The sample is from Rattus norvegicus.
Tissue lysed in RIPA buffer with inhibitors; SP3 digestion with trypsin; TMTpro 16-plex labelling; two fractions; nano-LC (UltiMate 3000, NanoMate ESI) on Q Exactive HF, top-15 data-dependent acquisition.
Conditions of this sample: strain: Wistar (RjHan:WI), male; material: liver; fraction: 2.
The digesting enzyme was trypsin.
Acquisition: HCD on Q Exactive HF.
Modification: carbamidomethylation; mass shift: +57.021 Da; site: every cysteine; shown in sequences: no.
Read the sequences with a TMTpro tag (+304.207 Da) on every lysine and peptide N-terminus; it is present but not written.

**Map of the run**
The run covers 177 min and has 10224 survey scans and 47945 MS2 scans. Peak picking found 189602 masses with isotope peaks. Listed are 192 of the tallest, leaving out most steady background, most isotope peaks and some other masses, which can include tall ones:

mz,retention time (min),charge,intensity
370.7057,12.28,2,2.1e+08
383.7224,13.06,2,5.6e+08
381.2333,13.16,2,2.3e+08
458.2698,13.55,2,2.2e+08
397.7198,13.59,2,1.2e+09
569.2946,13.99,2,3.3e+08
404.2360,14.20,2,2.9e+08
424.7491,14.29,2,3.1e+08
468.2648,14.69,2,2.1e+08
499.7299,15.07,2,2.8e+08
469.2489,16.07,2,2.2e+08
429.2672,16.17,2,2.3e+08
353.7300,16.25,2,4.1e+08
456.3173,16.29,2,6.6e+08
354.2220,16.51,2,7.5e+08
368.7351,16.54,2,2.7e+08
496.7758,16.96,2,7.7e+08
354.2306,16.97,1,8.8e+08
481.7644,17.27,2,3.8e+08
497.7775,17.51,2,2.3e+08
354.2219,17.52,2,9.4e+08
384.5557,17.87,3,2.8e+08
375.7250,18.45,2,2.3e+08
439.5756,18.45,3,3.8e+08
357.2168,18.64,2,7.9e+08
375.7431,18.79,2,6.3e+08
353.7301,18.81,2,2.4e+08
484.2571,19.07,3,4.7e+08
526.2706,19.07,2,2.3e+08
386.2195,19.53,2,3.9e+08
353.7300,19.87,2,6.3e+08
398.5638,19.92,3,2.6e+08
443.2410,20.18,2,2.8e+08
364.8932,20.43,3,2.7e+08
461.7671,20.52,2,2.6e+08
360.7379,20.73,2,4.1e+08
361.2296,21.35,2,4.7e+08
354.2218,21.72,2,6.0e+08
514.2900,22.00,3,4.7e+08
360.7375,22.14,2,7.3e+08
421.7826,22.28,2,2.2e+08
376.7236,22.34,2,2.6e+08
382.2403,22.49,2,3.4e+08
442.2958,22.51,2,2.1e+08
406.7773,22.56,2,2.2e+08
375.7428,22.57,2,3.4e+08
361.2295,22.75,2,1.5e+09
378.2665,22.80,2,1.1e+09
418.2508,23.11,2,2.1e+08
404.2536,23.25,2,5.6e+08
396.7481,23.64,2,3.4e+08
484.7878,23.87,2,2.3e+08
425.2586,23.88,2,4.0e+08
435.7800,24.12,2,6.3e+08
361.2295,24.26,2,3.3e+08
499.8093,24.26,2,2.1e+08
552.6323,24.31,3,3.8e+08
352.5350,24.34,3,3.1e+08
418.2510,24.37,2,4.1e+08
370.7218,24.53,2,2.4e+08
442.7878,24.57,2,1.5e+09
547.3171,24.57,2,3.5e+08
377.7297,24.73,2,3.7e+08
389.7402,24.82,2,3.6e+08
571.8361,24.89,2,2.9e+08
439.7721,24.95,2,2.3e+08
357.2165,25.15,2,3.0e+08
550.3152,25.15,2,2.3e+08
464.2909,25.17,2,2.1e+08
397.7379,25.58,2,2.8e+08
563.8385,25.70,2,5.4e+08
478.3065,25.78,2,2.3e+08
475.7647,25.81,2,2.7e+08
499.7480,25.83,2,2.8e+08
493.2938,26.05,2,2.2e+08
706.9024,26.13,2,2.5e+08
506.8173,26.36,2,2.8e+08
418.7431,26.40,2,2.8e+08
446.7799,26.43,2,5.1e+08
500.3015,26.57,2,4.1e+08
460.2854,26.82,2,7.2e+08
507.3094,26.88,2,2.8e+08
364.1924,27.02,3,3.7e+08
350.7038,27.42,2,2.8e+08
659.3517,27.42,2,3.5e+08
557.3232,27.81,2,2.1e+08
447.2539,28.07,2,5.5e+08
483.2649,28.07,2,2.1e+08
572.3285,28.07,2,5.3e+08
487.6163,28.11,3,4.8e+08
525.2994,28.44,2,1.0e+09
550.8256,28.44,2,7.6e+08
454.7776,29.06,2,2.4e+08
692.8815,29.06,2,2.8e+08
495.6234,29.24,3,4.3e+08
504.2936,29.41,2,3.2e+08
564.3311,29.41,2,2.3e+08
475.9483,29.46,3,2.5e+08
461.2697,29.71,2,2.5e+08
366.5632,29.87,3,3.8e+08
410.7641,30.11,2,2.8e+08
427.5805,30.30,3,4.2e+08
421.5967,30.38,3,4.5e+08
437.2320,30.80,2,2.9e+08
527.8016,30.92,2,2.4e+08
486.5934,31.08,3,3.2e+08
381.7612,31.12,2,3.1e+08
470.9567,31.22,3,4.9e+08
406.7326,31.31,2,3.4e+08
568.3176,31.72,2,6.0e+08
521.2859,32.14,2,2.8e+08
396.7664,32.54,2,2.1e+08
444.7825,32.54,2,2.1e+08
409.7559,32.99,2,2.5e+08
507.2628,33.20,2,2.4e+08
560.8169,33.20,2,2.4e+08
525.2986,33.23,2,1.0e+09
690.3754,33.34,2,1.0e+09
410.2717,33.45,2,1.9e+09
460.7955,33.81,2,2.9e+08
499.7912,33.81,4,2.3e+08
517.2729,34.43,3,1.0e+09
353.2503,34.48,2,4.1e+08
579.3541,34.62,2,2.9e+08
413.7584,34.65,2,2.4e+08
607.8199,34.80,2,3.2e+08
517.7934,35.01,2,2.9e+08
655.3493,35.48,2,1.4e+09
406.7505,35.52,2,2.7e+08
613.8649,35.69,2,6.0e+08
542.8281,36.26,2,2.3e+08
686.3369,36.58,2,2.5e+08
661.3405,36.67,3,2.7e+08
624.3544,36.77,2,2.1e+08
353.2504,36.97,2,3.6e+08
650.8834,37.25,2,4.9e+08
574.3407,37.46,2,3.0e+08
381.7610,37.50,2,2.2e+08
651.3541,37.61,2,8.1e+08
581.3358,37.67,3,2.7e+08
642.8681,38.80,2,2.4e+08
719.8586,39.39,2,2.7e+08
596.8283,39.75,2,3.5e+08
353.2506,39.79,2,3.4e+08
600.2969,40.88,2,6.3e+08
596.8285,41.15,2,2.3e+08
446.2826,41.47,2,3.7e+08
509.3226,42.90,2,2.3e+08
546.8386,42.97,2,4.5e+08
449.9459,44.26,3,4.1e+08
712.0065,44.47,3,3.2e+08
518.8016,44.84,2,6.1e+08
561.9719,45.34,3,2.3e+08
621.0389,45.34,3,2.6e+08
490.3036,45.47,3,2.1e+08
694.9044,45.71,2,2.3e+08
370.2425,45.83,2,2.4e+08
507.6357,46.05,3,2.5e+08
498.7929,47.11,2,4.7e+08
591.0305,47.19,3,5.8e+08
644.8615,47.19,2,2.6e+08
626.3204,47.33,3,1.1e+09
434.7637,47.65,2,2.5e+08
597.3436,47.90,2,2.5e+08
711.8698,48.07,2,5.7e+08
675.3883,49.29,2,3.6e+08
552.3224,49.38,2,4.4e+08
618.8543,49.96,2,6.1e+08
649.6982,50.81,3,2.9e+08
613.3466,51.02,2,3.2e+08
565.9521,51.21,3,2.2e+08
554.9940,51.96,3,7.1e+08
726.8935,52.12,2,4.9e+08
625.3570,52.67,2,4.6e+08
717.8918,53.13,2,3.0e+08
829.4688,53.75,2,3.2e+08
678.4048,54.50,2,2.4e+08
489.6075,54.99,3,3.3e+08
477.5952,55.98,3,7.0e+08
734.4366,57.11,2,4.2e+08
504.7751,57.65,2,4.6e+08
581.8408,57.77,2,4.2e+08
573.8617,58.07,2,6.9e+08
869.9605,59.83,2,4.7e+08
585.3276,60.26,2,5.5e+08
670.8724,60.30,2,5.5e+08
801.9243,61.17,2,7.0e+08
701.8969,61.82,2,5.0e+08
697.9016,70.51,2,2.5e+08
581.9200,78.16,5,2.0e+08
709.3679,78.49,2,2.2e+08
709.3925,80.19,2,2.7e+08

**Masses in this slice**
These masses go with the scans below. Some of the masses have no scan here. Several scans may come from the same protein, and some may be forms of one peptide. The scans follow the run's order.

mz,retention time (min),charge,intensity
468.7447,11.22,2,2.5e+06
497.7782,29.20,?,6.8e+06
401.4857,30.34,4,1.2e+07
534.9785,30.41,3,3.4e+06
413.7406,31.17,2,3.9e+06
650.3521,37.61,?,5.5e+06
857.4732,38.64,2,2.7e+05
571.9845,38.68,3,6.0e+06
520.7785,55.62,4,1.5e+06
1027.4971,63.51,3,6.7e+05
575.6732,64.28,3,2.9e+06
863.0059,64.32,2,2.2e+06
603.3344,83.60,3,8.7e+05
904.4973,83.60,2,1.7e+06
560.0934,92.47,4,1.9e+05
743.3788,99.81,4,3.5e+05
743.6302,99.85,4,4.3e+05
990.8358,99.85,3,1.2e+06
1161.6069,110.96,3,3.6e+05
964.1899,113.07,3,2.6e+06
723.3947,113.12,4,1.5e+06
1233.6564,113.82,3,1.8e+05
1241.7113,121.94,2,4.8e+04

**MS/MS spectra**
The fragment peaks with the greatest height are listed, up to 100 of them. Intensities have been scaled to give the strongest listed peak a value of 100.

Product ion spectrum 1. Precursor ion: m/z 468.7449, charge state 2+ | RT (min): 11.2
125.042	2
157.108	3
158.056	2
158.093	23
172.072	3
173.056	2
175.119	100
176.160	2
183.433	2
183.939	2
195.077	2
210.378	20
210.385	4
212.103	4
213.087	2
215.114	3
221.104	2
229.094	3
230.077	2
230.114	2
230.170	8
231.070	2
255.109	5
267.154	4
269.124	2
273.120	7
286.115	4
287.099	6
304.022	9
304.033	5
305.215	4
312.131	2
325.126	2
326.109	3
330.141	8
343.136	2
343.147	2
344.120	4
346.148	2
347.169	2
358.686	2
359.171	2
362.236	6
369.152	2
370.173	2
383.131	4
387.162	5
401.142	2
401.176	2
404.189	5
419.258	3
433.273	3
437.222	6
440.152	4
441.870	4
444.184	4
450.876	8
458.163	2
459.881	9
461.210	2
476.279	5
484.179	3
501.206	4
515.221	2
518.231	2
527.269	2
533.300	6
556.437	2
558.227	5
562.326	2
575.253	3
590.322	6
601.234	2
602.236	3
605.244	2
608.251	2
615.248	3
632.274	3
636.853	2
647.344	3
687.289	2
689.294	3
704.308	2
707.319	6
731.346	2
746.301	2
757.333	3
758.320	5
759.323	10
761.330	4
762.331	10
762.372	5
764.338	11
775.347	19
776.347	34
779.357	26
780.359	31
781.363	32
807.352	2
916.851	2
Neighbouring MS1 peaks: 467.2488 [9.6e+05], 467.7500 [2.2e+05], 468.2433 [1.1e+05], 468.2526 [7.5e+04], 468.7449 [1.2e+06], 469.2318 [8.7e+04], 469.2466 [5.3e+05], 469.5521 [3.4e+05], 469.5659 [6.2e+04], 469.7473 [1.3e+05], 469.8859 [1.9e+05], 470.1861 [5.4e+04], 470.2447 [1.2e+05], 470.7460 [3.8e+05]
Fragment assignments:
mz,ion
175.12,y1
158.09,y1-17
330.14,y3-17
273.12,y2-17
533.30,b4
287.10,GGGD internal
362.24,b1
590.32,b5
404.19,y4
476.28,b3
558.23,y7-17
762.37,b7
387.16,y4-17
444.18,y5-17
501.21,y6-17
305.22,intact tag
575.25,y7
419.26,b2
229.09,GGGG internal
647.34,b6
157.11,y1-18
172.07,GGG internal
230.08,GGD internal
518.23,y6
461.21,y5
562.33,a5
347.17,y3
Rank 1: GGGGGGDR (0.99)
Protein: Glycine cleavage system P protein (Gldc, D4A5Q9)

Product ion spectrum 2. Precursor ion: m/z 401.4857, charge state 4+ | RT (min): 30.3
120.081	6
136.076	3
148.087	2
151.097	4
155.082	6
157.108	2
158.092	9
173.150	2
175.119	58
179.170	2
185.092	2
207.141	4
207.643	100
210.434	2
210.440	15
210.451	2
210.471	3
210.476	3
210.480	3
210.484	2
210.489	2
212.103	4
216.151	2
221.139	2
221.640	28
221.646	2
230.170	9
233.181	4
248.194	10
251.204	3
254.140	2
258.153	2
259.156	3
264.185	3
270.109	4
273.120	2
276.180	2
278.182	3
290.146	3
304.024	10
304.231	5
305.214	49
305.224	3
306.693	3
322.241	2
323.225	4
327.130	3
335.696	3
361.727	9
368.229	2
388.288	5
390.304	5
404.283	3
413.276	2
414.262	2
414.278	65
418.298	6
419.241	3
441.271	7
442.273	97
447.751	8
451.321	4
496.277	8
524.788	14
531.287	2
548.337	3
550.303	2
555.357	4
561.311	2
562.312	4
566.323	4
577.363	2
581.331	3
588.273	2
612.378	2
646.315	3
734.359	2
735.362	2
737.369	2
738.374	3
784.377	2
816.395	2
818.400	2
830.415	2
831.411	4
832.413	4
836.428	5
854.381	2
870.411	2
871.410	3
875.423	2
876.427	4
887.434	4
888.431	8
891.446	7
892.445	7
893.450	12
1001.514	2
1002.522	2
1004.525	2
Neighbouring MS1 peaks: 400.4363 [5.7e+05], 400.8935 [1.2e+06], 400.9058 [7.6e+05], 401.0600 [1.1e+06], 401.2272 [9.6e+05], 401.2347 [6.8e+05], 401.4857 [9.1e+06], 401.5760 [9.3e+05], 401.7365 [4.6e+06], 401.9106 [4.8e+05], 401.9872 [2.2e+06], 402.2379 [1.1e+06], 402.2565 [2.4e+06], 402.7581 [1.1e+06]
Fragment assignments:
mz,ion
442.27,b1
414.28,a1
175.12,y1
305.21,intact tag
221.64,b1^2+
524.79,y7^2+
361.73,y3^2+
158.09,y1-17
447.75,y5^2+
496.28,y6^2+
155.08,GP internal
270.11,PGD internal
212.10,GPG internal
555.36,b2
581.33,y8^2+
290.15,y2
548.34,DK internal
306.69,b3^2+
327.13,GPGD internal
278.18,b2^2+
419.24,y4^2+
273.12,y2-17
612.38,b3
157.11,y1-18
Rank 1: HIGPGDKDR (0.99)
Protein: Glycine cleavage system P protein (Gldc, D4A5Q9)

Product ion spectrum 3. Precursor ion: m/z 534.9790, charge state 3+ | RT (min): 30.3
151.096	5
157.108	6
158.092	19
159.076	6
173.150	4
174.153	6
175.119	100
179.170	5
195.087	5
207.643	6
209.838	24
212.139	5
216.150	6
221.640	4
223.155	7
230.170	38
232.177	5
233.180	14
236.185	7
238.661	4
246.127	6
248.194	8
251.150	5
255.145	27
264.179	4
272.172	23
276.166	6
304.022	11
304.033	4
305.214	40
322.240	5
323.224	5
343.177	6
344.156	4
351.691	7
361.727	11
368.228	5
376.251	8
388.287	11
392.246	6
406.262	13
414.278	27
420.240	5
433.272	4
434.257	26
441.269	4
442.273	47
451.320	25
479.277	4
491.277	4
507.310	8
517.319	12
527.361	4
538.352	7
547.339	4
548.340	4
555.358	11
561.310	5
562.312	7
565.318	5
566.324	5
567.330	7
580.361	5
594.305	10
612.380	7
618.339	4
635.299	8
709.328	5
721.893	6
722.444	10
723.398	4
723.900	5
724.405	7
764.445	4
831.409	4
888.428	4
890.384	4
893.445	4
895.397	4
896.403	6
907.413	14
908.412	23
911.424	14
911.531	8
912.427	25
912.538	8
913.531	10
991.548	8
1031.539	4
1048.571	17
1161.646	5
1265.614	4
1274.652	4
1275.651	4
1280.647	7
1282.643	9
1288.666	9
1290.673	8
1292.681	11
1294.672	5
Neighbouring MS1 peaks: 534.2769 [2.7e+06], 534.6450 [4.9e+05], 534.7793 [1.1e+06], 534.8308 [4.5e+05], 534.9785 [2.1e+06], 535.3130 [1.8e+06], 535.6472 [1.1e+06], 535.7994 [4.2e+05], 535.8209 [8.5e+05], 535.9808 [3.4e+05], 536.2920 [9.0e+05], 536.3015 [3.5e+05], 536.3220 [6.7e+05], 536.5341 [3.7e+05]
Same neutral mass as scan 2, at another charge and at about the same time. The peaks in common include scan 2's b1, b1^2+, b2, b3, y1 and y3^2+.
Fragment assignments:
mz,ion
175.12,y1
442.27,b1
305.21,intact tag
414.28,a1
158.09,y1-17
1048.57,y7
555.36,b2
361.73,y3^2+
722.44,y3
991.55,y6
612.38,b3
157.11,y1-18
1161.65,y8
527.36,a2
1031.54,y7-17
221.64,b1^2+
Rank 1: HIGPGDKDR (0.98)
Protein: Glycine cleavage system P protein (Gldc, D4A5Q9)

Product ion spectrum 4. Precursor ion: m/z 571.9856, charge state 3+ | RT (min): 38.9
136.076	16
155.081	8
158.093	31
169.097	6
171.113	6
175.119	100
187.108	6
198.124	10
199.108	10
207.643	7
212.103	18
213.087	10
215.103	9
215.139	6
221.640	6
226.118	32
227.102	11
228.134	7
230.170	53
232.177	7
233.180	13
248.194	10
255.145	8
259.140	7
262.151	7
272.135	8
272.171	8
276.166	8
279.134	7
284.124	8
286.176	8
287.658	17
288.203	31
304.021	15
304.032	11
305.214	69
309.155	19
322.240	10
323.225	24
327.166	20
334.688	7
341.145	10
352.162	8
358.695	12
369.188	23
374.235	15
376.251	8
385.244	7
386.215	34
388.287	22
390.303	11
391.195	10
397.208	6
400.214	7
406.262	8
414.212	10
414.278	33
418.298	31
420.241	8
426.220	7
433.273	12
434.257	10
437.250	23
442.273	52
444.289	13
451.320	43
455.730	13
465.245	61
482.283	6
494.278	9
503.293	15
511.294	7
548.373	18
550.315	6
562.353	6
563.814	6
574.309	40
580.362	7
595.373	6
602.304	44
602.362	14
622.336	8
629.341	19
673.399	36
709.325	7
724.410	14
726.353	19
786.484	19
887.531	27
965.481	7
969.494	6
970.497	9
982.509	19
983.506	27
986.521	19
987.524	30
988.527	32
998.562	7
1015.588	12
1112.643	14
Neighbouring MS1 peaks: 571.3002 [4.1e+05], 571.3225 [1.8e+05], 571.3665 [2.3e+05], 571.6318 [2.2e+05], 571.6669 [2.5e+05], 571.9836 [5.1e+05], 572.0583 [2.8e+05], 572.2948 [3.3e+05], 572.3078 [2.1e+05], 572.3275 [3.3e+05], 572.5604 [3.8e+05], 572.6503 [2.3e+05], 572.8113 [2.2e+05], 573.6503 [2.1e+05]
Fragment assignments:
mz,ion
175.12,y1
305.21,intact tag
465.25,b1
602.30,b2
574.31,a2
673.40,y6
386.22,y3-18
158.09,y1-17
887.53,y8
437.25,a1
327.17,PQT internal
786.48,y7
309.16,PQT-18 internal
503.29,y4
602.36,y5
1112.64,y10
455.73,b5-18^2+
1015.59,y9
414.21,b4^2+
276.17,y2
286.18,TIA internal
998.56,y9-17
385.24,TIAV internal
259.14,y2-17
Rank 1: CHPQTIAVVQTR (0.99)
Protein: Glycine cleavage system P protein (Gldc, D4A5Q9)

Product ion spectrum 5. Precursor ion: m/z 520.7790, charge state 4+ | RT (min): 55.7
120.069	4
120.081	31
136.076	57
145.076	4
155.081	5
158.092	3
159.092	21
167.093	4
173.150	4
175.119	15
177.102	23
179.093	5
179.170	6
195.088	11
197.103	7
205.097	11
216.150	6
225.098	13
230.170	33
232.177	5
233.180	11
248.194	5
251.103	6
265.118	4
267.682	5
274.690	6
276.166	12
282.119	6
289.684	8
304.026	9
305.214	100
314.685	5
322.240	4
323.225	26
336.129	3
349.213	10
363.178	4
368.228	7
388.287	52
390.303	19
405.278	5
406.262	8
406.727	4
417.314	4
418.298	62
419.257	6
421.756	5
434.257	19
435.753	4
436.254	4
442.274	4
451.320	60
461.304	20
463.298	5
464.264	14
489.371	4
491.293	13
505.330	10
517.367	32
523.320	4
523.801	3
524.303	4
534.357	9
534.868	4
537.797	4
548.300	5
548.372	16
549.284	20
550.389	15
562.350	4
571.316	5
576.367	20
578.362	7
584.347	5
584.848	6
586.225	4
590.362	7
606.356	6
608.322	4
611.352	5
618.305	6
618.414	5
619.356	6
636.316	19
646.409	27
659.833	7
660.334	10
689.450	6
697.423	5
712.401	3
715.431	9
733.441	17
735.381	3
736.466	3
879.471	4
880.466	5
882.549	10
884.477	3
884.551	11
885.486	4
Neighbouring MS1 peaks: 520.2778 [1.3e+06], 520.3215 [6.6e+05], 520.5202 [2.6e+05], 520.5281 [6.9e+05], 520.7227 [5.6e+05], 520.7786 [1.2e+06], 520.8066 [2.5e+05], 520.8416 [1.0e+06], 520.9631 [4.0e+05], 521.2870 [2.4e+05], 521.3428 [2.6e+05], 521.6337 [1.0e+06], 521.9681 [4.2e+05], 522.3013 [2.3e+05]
Fragment assignments:
mz,ion
305.21,intact tag
418.30,b1
451.32,y1
136.08,immonium Y
517.37,b2
120.08,immonium F
646.41,b3
390.30,a1
733.44,b4
464.26,b6^2+
660.33,b9^2+ iso1
715.43,b4-18
534.36,y2-64
659.83,b9^2+
282.12,SHG internal
697.42,y3-64
618.41,a3
436.25,b5^2+ iso1
489.37,a2
537.80,b7^2+
435.75,b5^2+
Rank 1: LVESHGFEDYM(+15.99)K isolated at M+1 (0.90)
Protein: Fatty acid-binding protein 5 (Fabp5, P55053)

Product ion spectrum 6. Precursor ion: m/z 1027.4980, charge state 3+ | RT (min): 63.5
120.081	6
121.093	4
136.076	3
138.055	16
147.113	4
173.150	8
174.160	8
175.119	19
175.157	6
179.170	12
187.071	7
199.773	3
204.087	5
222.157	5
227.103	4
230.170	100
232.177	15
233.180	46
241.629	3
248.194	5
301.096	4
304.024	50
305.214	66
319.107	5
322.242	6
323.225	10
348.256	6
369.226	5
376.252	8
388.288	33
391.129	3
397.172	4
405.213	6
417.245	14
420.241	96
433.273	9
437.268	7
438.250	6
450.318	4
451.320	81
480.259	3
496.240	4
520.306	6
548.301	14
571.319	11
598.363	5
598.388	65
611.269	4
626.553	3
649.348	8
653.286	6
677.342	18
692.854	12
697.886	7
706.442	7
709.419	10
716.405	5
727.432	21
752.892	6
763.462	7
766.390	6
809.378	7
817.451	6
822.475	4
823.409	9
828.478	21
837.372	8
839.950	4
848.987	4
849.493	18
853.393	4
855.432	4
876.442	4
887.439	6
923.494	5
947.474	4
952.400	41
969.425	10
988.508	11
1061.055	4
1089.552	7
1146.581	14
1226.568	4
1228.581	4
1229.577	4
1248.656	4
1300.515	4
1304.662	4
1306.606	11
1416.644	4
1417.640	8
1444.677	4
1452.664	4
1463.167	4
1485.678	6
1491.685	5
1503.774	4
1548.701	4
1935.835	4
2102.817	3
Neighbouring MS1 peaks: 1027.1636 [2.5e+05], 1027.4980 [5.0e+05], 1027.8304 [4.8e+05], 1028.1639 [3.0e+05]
Fragment assignments:
mz,ion
420.24,b1
451.32,y1
305.21,intact tag
598.39,y2
952.40,b5
828.48,y4
727.43,y3
677.34,b3
1146.58,y7
548.30,b2
692.85,b6^2+
988.51,y5
1306.61,y8
709.42,y3-18
823.41,b8^2+
837.37,b4
1417.64,y9-17
649.35,a3
1089.55,y6
809.38,a4
520.31,a2
887.44,b9^2+
766.39,b7^2+
120.08,immonium F
319.11,CGT internal
855.43,CDKF internal
1548.70,y10
1416.64,y9-18
822.48,KFNQ internal
301.10,CGT-18 internal
391.13,CTE internal
Rank 1: DQECDKFNQCGTCTEFK isolated at M+1 (0.99)
Protein: Cathepsin Z (Ctsz, Q9R1T3)

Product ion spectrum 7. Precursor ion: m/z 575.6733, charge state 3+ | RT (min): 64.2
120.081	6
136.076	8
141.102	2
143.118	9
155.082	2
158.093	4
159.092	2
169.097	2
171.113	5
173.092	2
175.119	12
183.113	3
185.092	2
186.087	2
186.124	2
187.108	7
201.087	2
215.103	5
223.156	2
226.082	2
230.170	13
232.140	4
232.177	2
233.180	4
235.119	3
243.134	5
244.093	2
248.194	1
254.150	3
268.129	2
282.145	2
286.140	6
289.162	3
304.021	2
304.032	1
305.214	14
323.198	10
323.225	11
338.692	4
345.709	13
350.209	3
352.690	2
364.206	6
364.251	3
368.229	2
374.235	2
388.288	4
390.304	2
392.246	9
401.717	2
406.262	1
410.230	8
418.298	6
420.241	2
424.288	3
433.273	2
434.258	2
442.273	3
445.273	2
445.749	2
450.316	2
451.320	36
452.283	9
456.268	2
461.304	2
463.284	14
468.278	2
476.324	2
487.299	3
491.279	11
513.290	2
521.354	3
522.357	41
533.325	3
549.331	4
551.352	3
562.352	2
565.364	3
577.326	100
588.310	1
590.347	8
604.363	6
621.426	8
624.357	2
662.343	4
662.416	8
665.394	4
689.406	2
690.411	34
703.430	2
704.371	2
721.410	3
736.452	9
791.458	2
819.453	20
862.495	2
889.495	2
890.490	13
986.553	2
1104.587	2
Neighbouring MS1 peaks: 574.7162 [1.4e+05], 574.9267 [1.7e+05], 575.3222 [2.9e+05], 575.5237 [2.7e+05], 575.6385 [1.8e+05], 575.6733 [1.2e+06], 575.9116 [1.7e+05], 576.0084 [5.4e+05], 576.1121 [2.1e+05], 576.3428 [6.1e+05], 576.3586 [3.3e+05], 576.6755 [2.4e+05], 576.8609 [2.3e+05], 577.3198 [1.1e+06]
Fragment assignments:
mz,ion
577.33,b3
522.36,y2
451.32,y1
690.41,b4
819.45,b5
463.28,b2
305.21,intact tag
890.49,b6
392.25,b1
736.45,y4
143.12,AV-28 internal
621.43,y3
662.42,a4
187.11,VD-28 internal
286.14,AVD internal
171.11,AV internal
215.10,VD internal
243.13,IE internal
549.33,a3
158.09,AN-28 internal
364.25,a1
1104.59,b8
791.46,a5
186.09,AN internal
173.09,EA-28 internal
445.27,b2-18
201.09,EA internal
862.50,a6
Rank 1: SANIEAVDVAK (0.99)
Protein: Glycine cleavage system P protein (Gldc, D4A5Q9)

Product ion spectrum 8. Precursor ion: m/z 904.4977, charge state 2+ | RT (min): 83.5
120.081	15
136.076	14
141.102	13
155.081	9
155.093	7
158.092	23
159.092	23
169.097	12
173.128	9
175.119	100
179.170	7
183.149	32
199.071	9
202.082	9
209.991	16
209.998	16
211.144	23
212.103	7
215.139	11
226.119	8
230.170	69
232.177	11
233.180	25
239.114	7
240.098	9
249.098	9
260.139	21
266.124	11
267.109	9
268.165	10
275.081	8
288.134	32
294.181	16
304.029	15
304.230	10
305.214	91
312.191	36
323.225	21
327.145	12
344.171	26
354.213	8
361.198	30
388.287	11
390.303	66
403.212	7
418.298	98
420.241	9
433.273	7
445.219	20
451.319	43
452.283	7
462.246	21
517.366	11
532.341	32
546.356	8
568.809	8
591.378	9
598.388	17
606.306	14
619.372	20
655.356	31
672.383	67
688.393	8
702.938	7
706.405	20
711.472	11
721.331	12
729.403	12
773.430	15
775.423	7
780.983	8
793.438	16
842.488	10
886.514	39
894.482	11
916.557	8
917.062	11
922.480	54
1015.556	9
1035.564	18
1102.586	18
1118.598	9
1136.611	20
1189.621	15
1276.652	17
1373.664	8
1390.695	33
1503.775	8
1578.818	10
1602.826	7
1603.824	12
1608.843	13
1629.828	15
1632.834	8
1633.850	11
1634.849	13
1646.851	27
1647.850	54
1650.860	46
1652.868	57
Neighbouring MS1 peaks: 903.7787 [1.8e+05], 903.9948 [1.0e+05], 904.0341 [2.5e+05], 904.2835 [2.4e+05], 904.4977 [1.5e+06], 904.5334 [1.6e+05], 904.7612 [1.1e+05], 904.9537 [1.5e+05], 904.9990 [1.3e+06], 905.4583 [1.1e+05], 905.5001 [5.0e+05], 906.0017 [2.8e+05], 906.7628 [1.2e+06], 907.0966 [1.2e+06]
Fragment assignments:
mz,ion
175.12,y1
418.30,b1
305.21,intact tag
672.38,y5
390.30,a1
922.48,b6
886.51,y7
312.19,LTP internal
1390.70,y12
288.13,TW internal
532.34,b2
183.15,PI-28 internal
655.36,y5-17
361.20,y2
344.17,y2-17
158.09,y1-17
211.14,PI internal
159.09,immonium W
462.25,y3
260.14,TW-28 internal
445.22,y3-17
619.37,b3
706.41,b4
1136.61,b8
1102.59,y9
1035.56,b7
1276.65,y11
294.18,LTP-18 internal
793.44,b5
773.43,y6
1189.62,y10
894.48,a6
215.14,LT internal
1015.56,y8
1118.60,b8-18
591.38,a3
202.08,NS internal
1373.66,y12-17
688.39,b4-18
775.42,b5-18
Rank 1: LNSSSELTPITWR (0.99)
Protein: Glycine cleavage system P protein (Gldc, D4A5Q9)

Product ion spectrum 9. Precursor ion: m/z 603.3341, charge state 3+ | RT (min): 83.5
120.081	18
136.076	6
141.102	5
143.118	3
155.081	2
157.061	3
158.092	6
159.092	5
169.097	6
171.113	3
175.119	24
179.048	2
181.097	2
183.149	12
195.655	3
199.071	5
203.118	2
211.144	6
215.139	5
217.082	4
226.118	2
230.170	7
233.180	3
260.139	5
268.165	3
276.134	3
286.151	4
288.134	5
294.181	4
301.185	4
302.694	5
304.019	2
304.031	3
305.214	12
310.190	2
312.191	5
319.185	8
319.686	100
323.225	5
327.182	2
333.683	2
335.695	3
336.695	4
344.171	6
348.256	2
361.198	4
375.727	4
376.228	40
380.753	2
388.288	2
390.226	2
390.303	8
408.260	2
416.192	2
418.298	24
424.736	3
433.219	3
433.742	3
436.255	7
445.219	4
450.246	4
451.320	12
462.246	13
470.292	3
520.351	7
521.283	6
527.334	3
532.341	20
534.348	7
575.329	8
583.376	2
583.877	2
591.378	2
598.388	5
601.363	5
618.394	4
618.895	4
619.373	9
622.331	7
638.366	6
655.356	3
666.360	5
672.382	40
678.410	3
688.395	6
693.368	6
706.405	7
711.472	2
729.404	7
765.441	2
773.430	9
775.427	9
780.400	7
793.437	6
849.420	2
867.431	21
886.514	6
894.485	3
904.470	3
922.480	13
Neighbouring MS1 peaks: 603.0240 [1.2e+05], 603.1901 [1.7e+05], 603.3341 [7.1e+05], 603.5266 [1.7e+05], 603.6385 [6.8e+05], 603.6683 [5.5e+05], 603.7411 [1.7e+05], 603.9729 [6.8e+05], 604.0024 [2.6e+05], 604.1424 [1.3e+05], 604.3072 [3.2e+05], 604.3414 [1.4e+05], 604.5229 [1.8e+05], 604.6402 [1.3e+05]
The same neutral mass as scan 8, in a different charge state and at about the same time. Recurring here: scan 8's b5, b6, y1, y2, y3, y5, y6 and y7.
Fragment assignments:
mz,ion
672.38,y5
418.30,b1
175.12,y1
532.34,b2
462.25,y3
922.48,b6
305.21,intact tag
773.43,y6
775.43,b5-18
619.37,b3
575.33,y4
390.30,a1
706.41,b4
793.44,b5
886.51,y7
688.40,b4-18
344.17,y2-17
158.09,y1-17
312.19,LTP internal
601.36,b3-18
159.09,immonium W
445.22,y3-17
361.20,y2
336.70,y5^2+
294.18,LTP-18 internal
894.49,a6
655.36,y5-17
904.47,b6-18
678.41,a4
591.38,a3
765.44,a5
Rank 1: LNSSSELTPITWR (0.99)
Protein: Glycine cleavage system P protein (Gldc, D4A5Q9)

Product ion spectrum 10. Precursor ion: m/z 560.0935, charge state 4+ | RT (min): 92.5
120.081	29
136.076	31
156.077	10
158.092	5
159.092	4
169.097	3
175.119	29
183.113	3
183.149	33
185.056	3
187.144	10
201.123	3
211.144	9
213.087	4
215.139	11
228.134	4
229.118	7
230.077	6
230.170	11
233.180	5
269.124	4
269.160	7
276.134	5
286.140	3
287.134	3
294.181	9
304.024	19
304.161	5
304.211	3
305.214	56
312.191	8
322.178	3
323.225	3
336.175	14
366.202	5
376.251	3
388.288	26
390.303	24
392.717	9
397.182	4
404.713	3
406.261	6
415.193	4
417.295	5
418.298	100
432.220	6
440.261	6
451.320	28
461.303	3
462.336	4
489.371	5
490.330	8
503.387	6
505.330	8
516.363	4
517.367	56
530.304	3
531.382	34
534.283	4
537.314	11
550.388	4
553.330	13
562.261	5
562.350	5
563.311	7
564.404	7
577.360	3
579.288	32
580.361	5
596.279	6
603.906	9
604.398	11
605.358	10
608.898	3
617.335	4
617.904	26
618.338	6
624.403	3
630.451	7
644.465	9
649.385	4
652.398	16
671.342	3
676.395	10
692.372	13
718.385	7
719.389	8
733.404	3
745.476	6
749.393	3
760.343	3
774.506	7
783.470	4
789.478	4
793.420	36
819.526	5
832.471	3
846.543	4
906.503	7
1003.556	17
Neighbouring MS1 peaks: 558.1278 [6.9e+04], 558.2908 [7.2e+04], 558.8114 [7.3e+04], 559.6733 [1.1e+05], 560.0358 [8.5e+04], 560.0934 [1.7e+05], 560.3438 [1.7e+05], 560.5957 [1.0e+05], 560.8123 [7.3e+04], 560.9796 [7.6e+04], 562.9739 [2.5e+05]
Fragment assignments: none
Rank 1: no reliable match
Seems to contain ions of: LSVLGAITSVQQR [z=3] - y1 175.12, b2 505.33, y4 530.30, b3 604.40, y5 617.34, y6 718.39, b5 774.51

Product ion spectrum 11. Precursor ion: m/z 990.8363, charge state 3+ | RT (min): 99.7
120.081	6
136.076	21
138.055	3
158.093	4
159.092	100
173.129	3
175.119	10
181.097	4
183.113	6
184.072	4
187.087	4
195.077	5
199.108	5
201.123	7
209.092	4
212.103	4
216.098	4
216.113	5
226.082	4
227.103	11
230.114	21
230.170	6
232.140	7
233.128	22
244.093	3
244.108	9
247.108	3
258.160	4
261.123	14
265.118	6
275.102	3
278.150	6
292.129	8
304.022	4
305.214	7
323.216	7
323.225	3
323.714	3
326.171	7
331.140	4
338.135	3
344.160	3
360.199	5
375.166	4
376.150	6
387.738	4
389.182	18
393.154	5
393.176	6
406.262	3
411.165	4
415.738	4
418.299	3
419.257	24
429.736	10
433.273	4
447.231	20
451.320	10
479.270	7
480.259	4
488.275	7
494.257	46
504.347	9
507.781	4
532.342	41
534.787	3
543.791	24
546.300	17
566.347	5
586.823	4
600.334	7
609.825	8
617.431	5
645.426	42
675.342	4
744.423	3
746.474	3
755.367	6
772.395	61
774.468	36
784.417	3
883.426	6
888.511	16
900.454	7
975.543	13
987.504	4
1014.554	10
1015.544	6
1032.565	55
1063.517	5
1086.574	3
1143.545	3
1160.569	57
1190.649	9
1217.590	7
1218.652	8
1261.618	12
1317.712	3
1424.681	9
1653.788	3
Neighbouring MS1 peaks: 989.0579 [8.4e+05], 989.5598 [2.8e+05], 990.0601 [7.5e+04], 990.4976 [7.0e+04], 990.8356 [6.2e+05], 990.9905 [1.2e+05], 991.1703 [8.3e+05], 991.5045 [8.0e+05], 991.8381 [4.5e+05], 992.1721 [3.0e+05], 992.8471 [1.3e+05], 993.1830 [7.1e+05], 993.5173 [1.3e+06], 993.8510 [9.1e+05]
Fragment assignments:
mz,ion
159.09,immonium W
772.40,y7
1160.57,y10
1032.57,b7
645.43,b3
532.34,b2
774.47,b4
419.26,b1
233.13,PY-28 internal
230.11,TQ internal
136.08,immonium Y
447.23,y4
389.18,PYQ internal
546.30,y5
888.51,b5
261.12,PY internal
975.54,b6
1261.62,y11
227.10,PE internal
175.12,y1
1014.55,b7-18
1190.65,a8
244.11,GW internal
504.35,a2
1424.68,y12
1218.65,b8
292.13,QY internal
326.17,PEV internal
201.12,VT internal
305.21,intact tag
900.45,y8
232.14,y2
1015.54,b7-17
393.18,TQY internal
265.12,YT internal
755.37,y7-17
883.43,y8-17
183.11,VT-18 internal
1063.52,y9
360.20,y3
617.43,a3
216.11,GW-28 internal
199.11,TP internal
212.10,TQ-18 internal
181.10,TP-18 internal
158.09,y1-17
375.17,TQY-18 internal
675.34,y6
331.14,SGW internal
209.09,PE-18 internal
226.08,EN-18 internal
216.10,SQ internal
1143.55,y10-17
1317.71,b9
746.47,a4
247.11,YT-18 internal
244.09,EN internal
1653.79,y14
173.13,VT-28 internal
Rank 1: NLLENSGWVTQYTPYQPEVSQGR (0.99)
Protein: Glycine cleavage system P protein (Gldc, D4A5Q9)

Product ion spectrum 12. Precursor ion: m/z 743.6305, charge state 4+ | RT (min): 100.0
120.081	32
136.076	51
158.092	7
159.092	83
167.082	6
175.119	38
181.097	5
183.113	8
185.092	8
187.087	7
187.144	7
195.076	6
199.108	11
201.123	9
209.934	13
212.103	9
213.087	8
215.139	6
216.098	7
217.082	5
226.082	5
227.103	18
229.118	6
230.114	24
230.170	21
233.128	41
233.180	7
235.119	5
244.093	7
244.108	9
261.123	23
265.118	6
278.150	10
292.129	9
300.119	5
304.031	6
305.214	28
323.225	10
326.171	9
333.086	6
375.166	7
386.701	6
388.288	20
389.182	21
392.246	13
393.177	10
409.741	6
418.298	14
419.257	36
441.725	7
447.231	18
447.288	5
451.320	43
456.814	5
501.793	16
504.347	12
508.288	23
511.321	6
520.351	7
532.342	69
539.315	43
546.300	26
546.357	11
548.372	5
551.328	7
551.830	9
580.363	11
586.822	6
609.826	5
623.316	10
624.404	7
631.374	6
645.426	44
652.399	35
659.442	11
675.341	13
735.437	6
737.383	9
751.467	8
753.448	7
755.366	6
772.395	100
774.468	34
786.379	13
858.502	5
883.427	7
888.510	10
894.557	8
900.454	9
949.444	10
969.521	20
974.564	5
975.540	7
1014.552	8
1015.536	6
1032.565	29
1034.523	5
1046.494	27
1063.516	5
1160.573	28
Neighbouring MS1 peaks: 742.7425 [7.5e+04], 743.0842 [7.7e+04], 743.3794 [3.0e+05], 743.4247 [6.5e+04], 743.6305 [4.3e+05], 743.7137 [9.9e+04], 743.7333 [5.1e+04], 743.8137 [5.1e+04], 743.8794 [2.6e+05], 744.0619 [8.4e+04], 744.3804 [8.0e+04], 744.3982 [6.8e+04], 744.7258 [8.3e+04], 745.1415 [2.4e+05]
Fragment assignments:
mz,ion
772.40,y7
159.09,immonium W
532.34,b2
136.08,immonium Y
645.43,b3
233.13,PY-28 internal
175.12,y1
419.26,b1
774.47,b4
1032.57,b7
305.21,intact tag
1160.57,y10
1046.49,y9-17
546.30,y5
230.11,TQ internal
261.12,PY internal
389.18,PYQ internal
227.10,PE internal
447.23,y4
675.34,y6
504.35,a2
199.11,TP internal
393.18,TQY internal
888.51,b5
244.11,GW internal
292.13,QY internal
212.10,TQ-18 internal
326.17,PEV internal
900.45,y8
201.12,VT internal
1014.55,b7-18
183.11,VT-18 internal
883.43,y8-17
216.10,SQ internal
975.54,b6
158.09,y1-17
441.73,y8-18^2+
375.17,TQY-18 internal
244.09,EN internal
386.70,y7^2+
755.37,y7-17
265.12,YT internal
1015.54,b7-17
229.12,EV internal
181.10,TP-18 internal
226.08,EN-18 internal
1063.52,y9
Rank 1: NLLENSGWVTQYTPYQPEVSQGR isolated at M+1 (0.99)
Protein: Glycine cleavage system P protein (Gldc, D4A5Q9)

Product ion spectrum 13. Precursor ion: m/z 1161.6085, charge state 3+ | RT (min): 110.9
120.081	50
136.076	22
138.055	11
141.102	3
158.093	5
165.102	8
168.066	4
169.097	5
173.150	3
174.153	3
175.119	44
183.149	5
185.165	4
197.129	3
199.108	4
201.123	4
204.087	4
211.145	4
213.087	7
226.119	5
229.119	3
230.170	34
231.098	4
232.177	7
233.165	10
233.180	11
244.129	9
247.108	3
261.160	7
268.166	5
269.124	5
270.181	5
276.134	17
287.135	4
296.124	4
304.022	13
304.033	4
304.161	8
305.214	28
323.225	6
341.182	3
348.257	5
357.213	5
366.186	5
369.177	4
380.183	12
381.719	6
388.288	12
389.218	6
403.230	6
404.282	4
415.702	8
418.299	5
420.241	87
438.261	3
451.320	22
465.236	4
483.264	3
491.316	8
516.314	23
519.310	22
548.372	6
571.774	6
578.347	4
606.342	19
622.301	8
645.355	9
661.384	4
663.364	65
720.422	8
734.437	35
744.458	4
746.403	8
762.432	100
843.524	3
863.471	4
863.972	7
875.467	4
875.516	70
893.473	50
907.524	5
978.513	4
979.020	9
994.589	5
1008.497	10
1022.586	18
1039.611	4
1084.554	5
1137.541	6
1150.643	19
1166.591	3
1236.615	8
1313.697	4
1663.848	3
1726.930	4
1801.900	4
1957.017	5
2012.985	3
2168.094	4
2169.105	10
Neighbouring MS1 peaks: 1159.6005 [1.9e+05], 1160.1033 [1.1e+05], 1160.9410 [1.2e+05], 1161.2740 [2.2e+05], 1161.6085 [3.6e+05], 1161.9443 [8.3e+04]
Fragment assignments:
mz,ion
762.43,b5
420.24,b1
875.52,b6
663.36,b4
120.08,immonium F
893.47,y7
175.12,y1
734.44,a5
305.21,intact tag
516.31,y4
519.31,b2
136.08,immonium Y
606.34,b3
1150.64,b8
1022.59,b7
276.13,FQ internal
2169.11,y16 iso1
1008.50,y8
233.17,LF-28 internal
979.02,y14^2+ iso1
645.36,y5
244.13,VSG internal
746.40,y6
1236.62,y10
491.32,a2
304.16,y2
720.42,TEGK internal
213.09,PD internal
261.16,LF internal
863.97,y12^2+ iso1
403.23,y3
389.22,LFQ internal
1137.54,y9
357.21,SGVL internal
994.59,a7
226.12,VSG-18 internal
1084.55,y16^2+
158.09,y1-17
270.18,GVL internal
231.10,TE internal
2168.09,y16
863.47,y12^2+
1313.70,b9
287.14,y2-17
201.12,VE-28 internal
578.35,a3
978.51,y14^2+
875.47,y7-18
229.12,VE internal
Rank 1: DVSGVLFQYPDTEGKVEDFTELVER isolated at M+2 (0.99)
Protein: Glycine cleavage system P protein (Gldc, D4A5Q9)

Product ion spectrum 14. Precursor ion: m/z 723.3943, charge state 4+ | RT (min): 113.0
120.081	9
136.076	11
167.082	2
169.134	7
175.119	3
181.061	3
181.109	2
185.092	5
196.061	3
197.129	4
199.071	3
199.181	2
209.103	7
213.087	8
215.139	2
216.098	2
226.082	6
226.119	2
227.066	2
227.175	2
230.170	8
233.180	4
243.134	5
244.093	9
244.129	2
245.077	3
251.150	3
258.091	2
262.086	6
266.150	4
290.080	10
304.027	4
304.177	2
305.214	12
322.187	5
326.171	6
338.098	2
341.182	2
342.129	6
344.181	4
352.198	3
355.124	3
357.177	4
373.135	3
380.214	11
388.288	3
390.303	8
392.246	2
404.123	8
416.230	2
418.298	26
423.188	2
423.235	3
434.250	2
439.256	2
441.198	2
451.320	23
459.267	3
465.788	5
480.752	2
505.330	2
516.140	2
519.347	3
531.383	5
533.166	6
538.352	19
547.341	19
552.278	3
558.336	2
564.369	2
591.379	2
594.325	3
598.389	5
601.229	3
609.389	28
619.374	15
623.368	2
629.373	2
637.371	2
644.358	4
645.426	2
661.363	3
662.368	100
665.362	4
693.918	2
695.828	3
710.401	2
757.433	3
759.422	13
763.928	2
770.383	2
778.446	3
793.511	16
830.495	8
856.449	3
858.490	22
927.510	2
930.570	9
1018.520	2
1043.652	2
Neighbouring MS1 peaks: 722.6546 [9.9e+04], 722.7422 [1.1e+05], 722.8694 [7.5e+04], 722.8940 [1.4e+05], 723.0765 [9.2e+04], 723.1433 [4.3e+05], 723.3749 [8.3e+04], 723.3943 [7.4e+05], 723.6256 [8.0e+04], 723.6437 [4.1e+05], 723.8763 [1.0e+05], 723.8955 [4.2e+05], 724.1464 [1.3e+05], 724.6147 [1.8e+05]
Fragment assignments:
mz,ion
662.37,b3
609.39,y3
418.30,b1
451.32,y1
858.49,b5
538.35,y2
547.34,b2
793.51,y5
759.42,b4
305.21,intact tag
290.08,CE internal
244.09,EN internal
930.57,y6
213.09,DP internal
390.30,a1
404.12,CEN internal
830.50,a5
209.10,HA internal
169.13,PV-28 internal
226.08,EN-18 internal
533.17,CENE internal
342.13,EDP internal
326.17,LET-18 internal
262.09,CE-28 internal
465.79,y6^2+
322.19,LHA internal
185.09,DP-28 internal
243.13,EI internal
644.36,b3-18
357.18,NEI internal
197.13,PV internal
344.18,LET internal
352.20,TLH internal
519.35,a2
251.15,LH internal
373.14,ENE internal
245.08,ED internal
423.24,TLHA internal
355.12,ENE-18 internal
927.51,y14-18^2+
216.10,EN-28 internal
215.14,TL internal
227.18,IL internal
181.11,HA-28 internal
199.18,IL-28 internal
591.38,y3-18
227.07,ED-18 internal
1018.52,b6
1043.65,y7
637.37,y9^2+
693.92,y10^2+
441.20,EDPV internal
Rank 1: LEDPVCENEILETLHAIASK isolated at M+1 (0.99)
Protein: Glycine cleavage system P protein (Gldc, D4A5Q9)

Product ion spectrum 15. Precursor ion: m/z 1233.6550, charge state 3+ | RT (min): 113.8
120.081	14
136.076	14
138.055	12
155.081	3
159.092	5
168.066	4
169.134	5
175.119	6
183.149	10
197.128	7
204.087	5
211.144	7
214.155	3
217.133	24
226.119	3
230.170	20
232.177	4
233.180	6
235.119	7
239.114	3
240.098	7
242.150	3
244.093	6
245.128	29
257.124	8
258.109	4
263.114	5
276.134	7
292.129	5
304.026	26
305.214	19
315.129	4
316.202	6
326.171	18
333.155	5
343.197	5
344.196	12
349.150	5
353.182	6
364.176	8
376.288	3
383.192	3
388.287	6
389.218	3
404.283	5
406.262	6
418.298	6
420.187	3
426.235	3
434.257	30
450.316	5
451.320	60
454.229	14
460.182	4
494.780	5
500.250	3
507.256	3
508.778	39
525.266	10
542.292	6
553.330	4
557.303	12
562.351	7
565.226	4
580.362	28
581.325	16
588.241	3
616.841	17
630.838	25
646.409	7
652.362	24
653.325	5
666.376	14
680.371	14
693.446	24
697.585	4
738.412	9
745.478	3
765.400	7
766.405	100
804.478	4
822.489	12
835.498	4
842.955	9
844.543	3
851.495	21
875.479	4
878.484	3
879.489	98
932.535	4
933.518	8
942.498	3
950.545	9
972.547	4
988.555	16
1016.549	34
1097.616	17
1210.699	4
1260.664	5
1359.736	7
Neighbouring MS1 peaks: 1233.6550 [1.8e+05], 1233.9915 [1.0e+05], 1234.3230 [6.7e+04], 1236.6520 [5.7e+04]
Fragment assignments:
mz,ion
766.41,b4
879.49,b5
451.32,y1
508.78,b6^2+
1016.55,b6
434.26,b1
245.13,PF internal
580.36,y2
630.84,b8^2+
217.13,PF-28 internal
652.36,b3
693.45,y3
851.50,a5
305.21,intact tag
326.17,PLD internal
1097.62,y6
581.33,b2
988.56,a6
120.08,immonium F
680.37,b9^2+
454.23,PLDQ internal
136.08,immonium Y
822.49,y4
344.20,PFV internal
557.30,b7^2+
183.15,PL-28 internal
525.27,PLDQA internal
950.55,y5
738.41,a4
842.96,b12^2+
257.12,QQ internal
933.52,y5-17
562.35,y2-18
240.10,QE-18 internal
1359.74,b9
235.12,HP internal
197.13,VP internal
211.14,PL internal
276.13,FQ internal
244.09,DQ internal
406.26,a1
1260.66,b8
349.15,QGY internal
169.13,VP-28 internal
333.16,FAN internal
292.13,YQ internal
653.33,PLDQAQ internal
258.11,QE internal
932.54,y5-18
804.48,y4-18
1210.70,y7
553.33,a2
315.13,DQA internal
242.15,QL internal
420.19,YQQ internal
214.16,QL-28 internal
389.22,QLF internal
942.50,b14^2+
Rank 1: EFANIHPFVPLDQAQGYQQLFQELEK isolated at M+1 (0.95)
Protein: Glycine cleavage system P protein (Gldc, D4A5Q9)

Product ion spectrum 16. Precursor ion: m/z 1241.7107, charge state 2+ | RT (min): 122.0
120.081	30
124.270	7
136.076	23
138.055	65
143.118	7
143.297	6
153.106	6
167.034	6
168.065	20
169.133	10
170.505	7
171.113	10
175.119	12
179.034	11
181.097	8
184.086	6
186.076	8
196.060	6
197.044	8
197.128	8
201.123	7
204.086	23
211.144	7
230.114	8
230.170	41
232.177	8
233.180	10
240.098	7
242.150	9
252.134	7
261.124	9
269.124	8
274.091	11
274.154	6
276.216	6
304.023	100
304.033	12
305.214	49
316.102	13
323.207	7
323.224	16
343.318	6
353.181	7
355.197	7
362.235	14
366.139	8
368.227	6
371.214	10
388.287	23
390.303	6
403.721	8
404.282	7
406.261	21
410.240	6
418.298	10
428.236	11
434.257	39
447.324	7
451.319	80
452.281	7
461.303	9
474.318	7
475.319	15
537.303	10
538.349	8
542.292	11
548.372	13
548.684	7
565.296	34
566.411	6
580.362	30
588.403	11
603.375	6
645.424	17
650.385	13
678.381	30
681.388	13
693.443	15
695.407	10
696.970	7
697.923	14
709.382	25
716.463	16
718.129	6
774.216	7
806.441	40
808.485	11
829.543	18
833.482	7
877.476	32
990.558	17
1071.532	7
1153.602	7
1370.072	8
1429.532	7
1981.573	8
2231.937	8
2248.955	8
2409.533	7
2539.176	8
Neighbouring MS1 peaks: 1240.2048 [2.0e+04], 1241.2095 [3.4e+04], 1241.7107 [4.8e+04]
Fragment assignments:
mz,ion
451.32,y1
305.21,intact tag
806.44,b4
434.26,b1
565.30,b2
877.48,b5
678.38,b3
580.36,y2
406.26,a1
990.56,b6
693.44,y3
650.39,a3
537.30,a2
242.15,ALG internal
Rank 1: EMLQALGLASIDELIEK isolated at M+1 (0.99)
Protein: Glycine cleavage system P protein (Gldc, D4A5Q9)

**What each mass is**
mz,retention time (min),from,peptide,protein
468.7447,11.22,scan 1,GGGGGGDR,Gldc
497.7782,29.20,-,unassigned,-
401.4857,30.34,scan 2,HIGPGDKDR,Gldc
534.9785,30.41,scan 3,HIGPGDKDR,Gldc
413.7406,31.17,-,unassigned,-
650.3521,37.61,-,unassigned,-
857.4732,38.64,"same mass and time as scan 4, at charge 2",CHPQTIAVVQTR,Gldc
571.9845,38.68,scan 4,CHPQTIAVVQTR,Gldc
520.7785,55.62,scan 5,LVESHGFEDYM(+15.99)K isolated at M+1,Fabp5
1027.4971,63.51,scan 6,DQECDKFNQCGTCTEFK isolated at M+1,Ctsz
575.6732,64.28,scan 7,SANIEAVDVAK,Gldc
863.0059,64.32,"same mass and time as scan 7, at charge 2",SANIEAVDVAK,Gldc
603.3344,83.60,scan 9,LNSSSELTPITWR,Gldc
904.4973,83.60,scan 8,LNSSSELTPITWR,Gldc
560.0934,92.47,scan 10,unassigned,-
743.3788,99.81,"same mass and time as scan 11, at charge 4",NLLENSGWVTQYTPYQPEVSQGR,Gldc
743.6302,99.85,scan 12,NLLENSGWVTQYTPYQPEVSQGR isolated at M+1,Gldc
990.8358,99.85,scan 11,NLLENSGWVTQYTPYQPEVSQGR,Gldc
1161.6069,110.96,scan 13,DVSGVLFQYPDTEGKVEDFTELVER isolated at M+2,Gldc
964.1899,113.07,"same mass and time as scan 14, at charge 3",LEDPVCENEILETLHAIASK isolated at M+1,Gldc
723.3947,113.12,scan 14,LEDPVCENEILETLHAIASK isolated at M+1,Gldc
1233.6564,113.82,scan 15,EFANIHPFVPLDQAQGYQQLFQELEK isolated at M+1,Gldc
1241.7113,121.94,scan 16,EMLQALGLASIDELIEK isolated at M+1,Gldc

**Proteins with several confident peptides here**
- Scans 1, 2, 3, 4, 7, 8, 9, 11, 12, 13, 14, 15 and 16: 10 peptides of Glycine cleavage system P protein (Gldc, D4A5Q9). These scans cover residues 41-48, 71-79, 81-97, 111-130, 154-176, 229-240, 262-286, 566-604 and 792-802 of its 939 residues.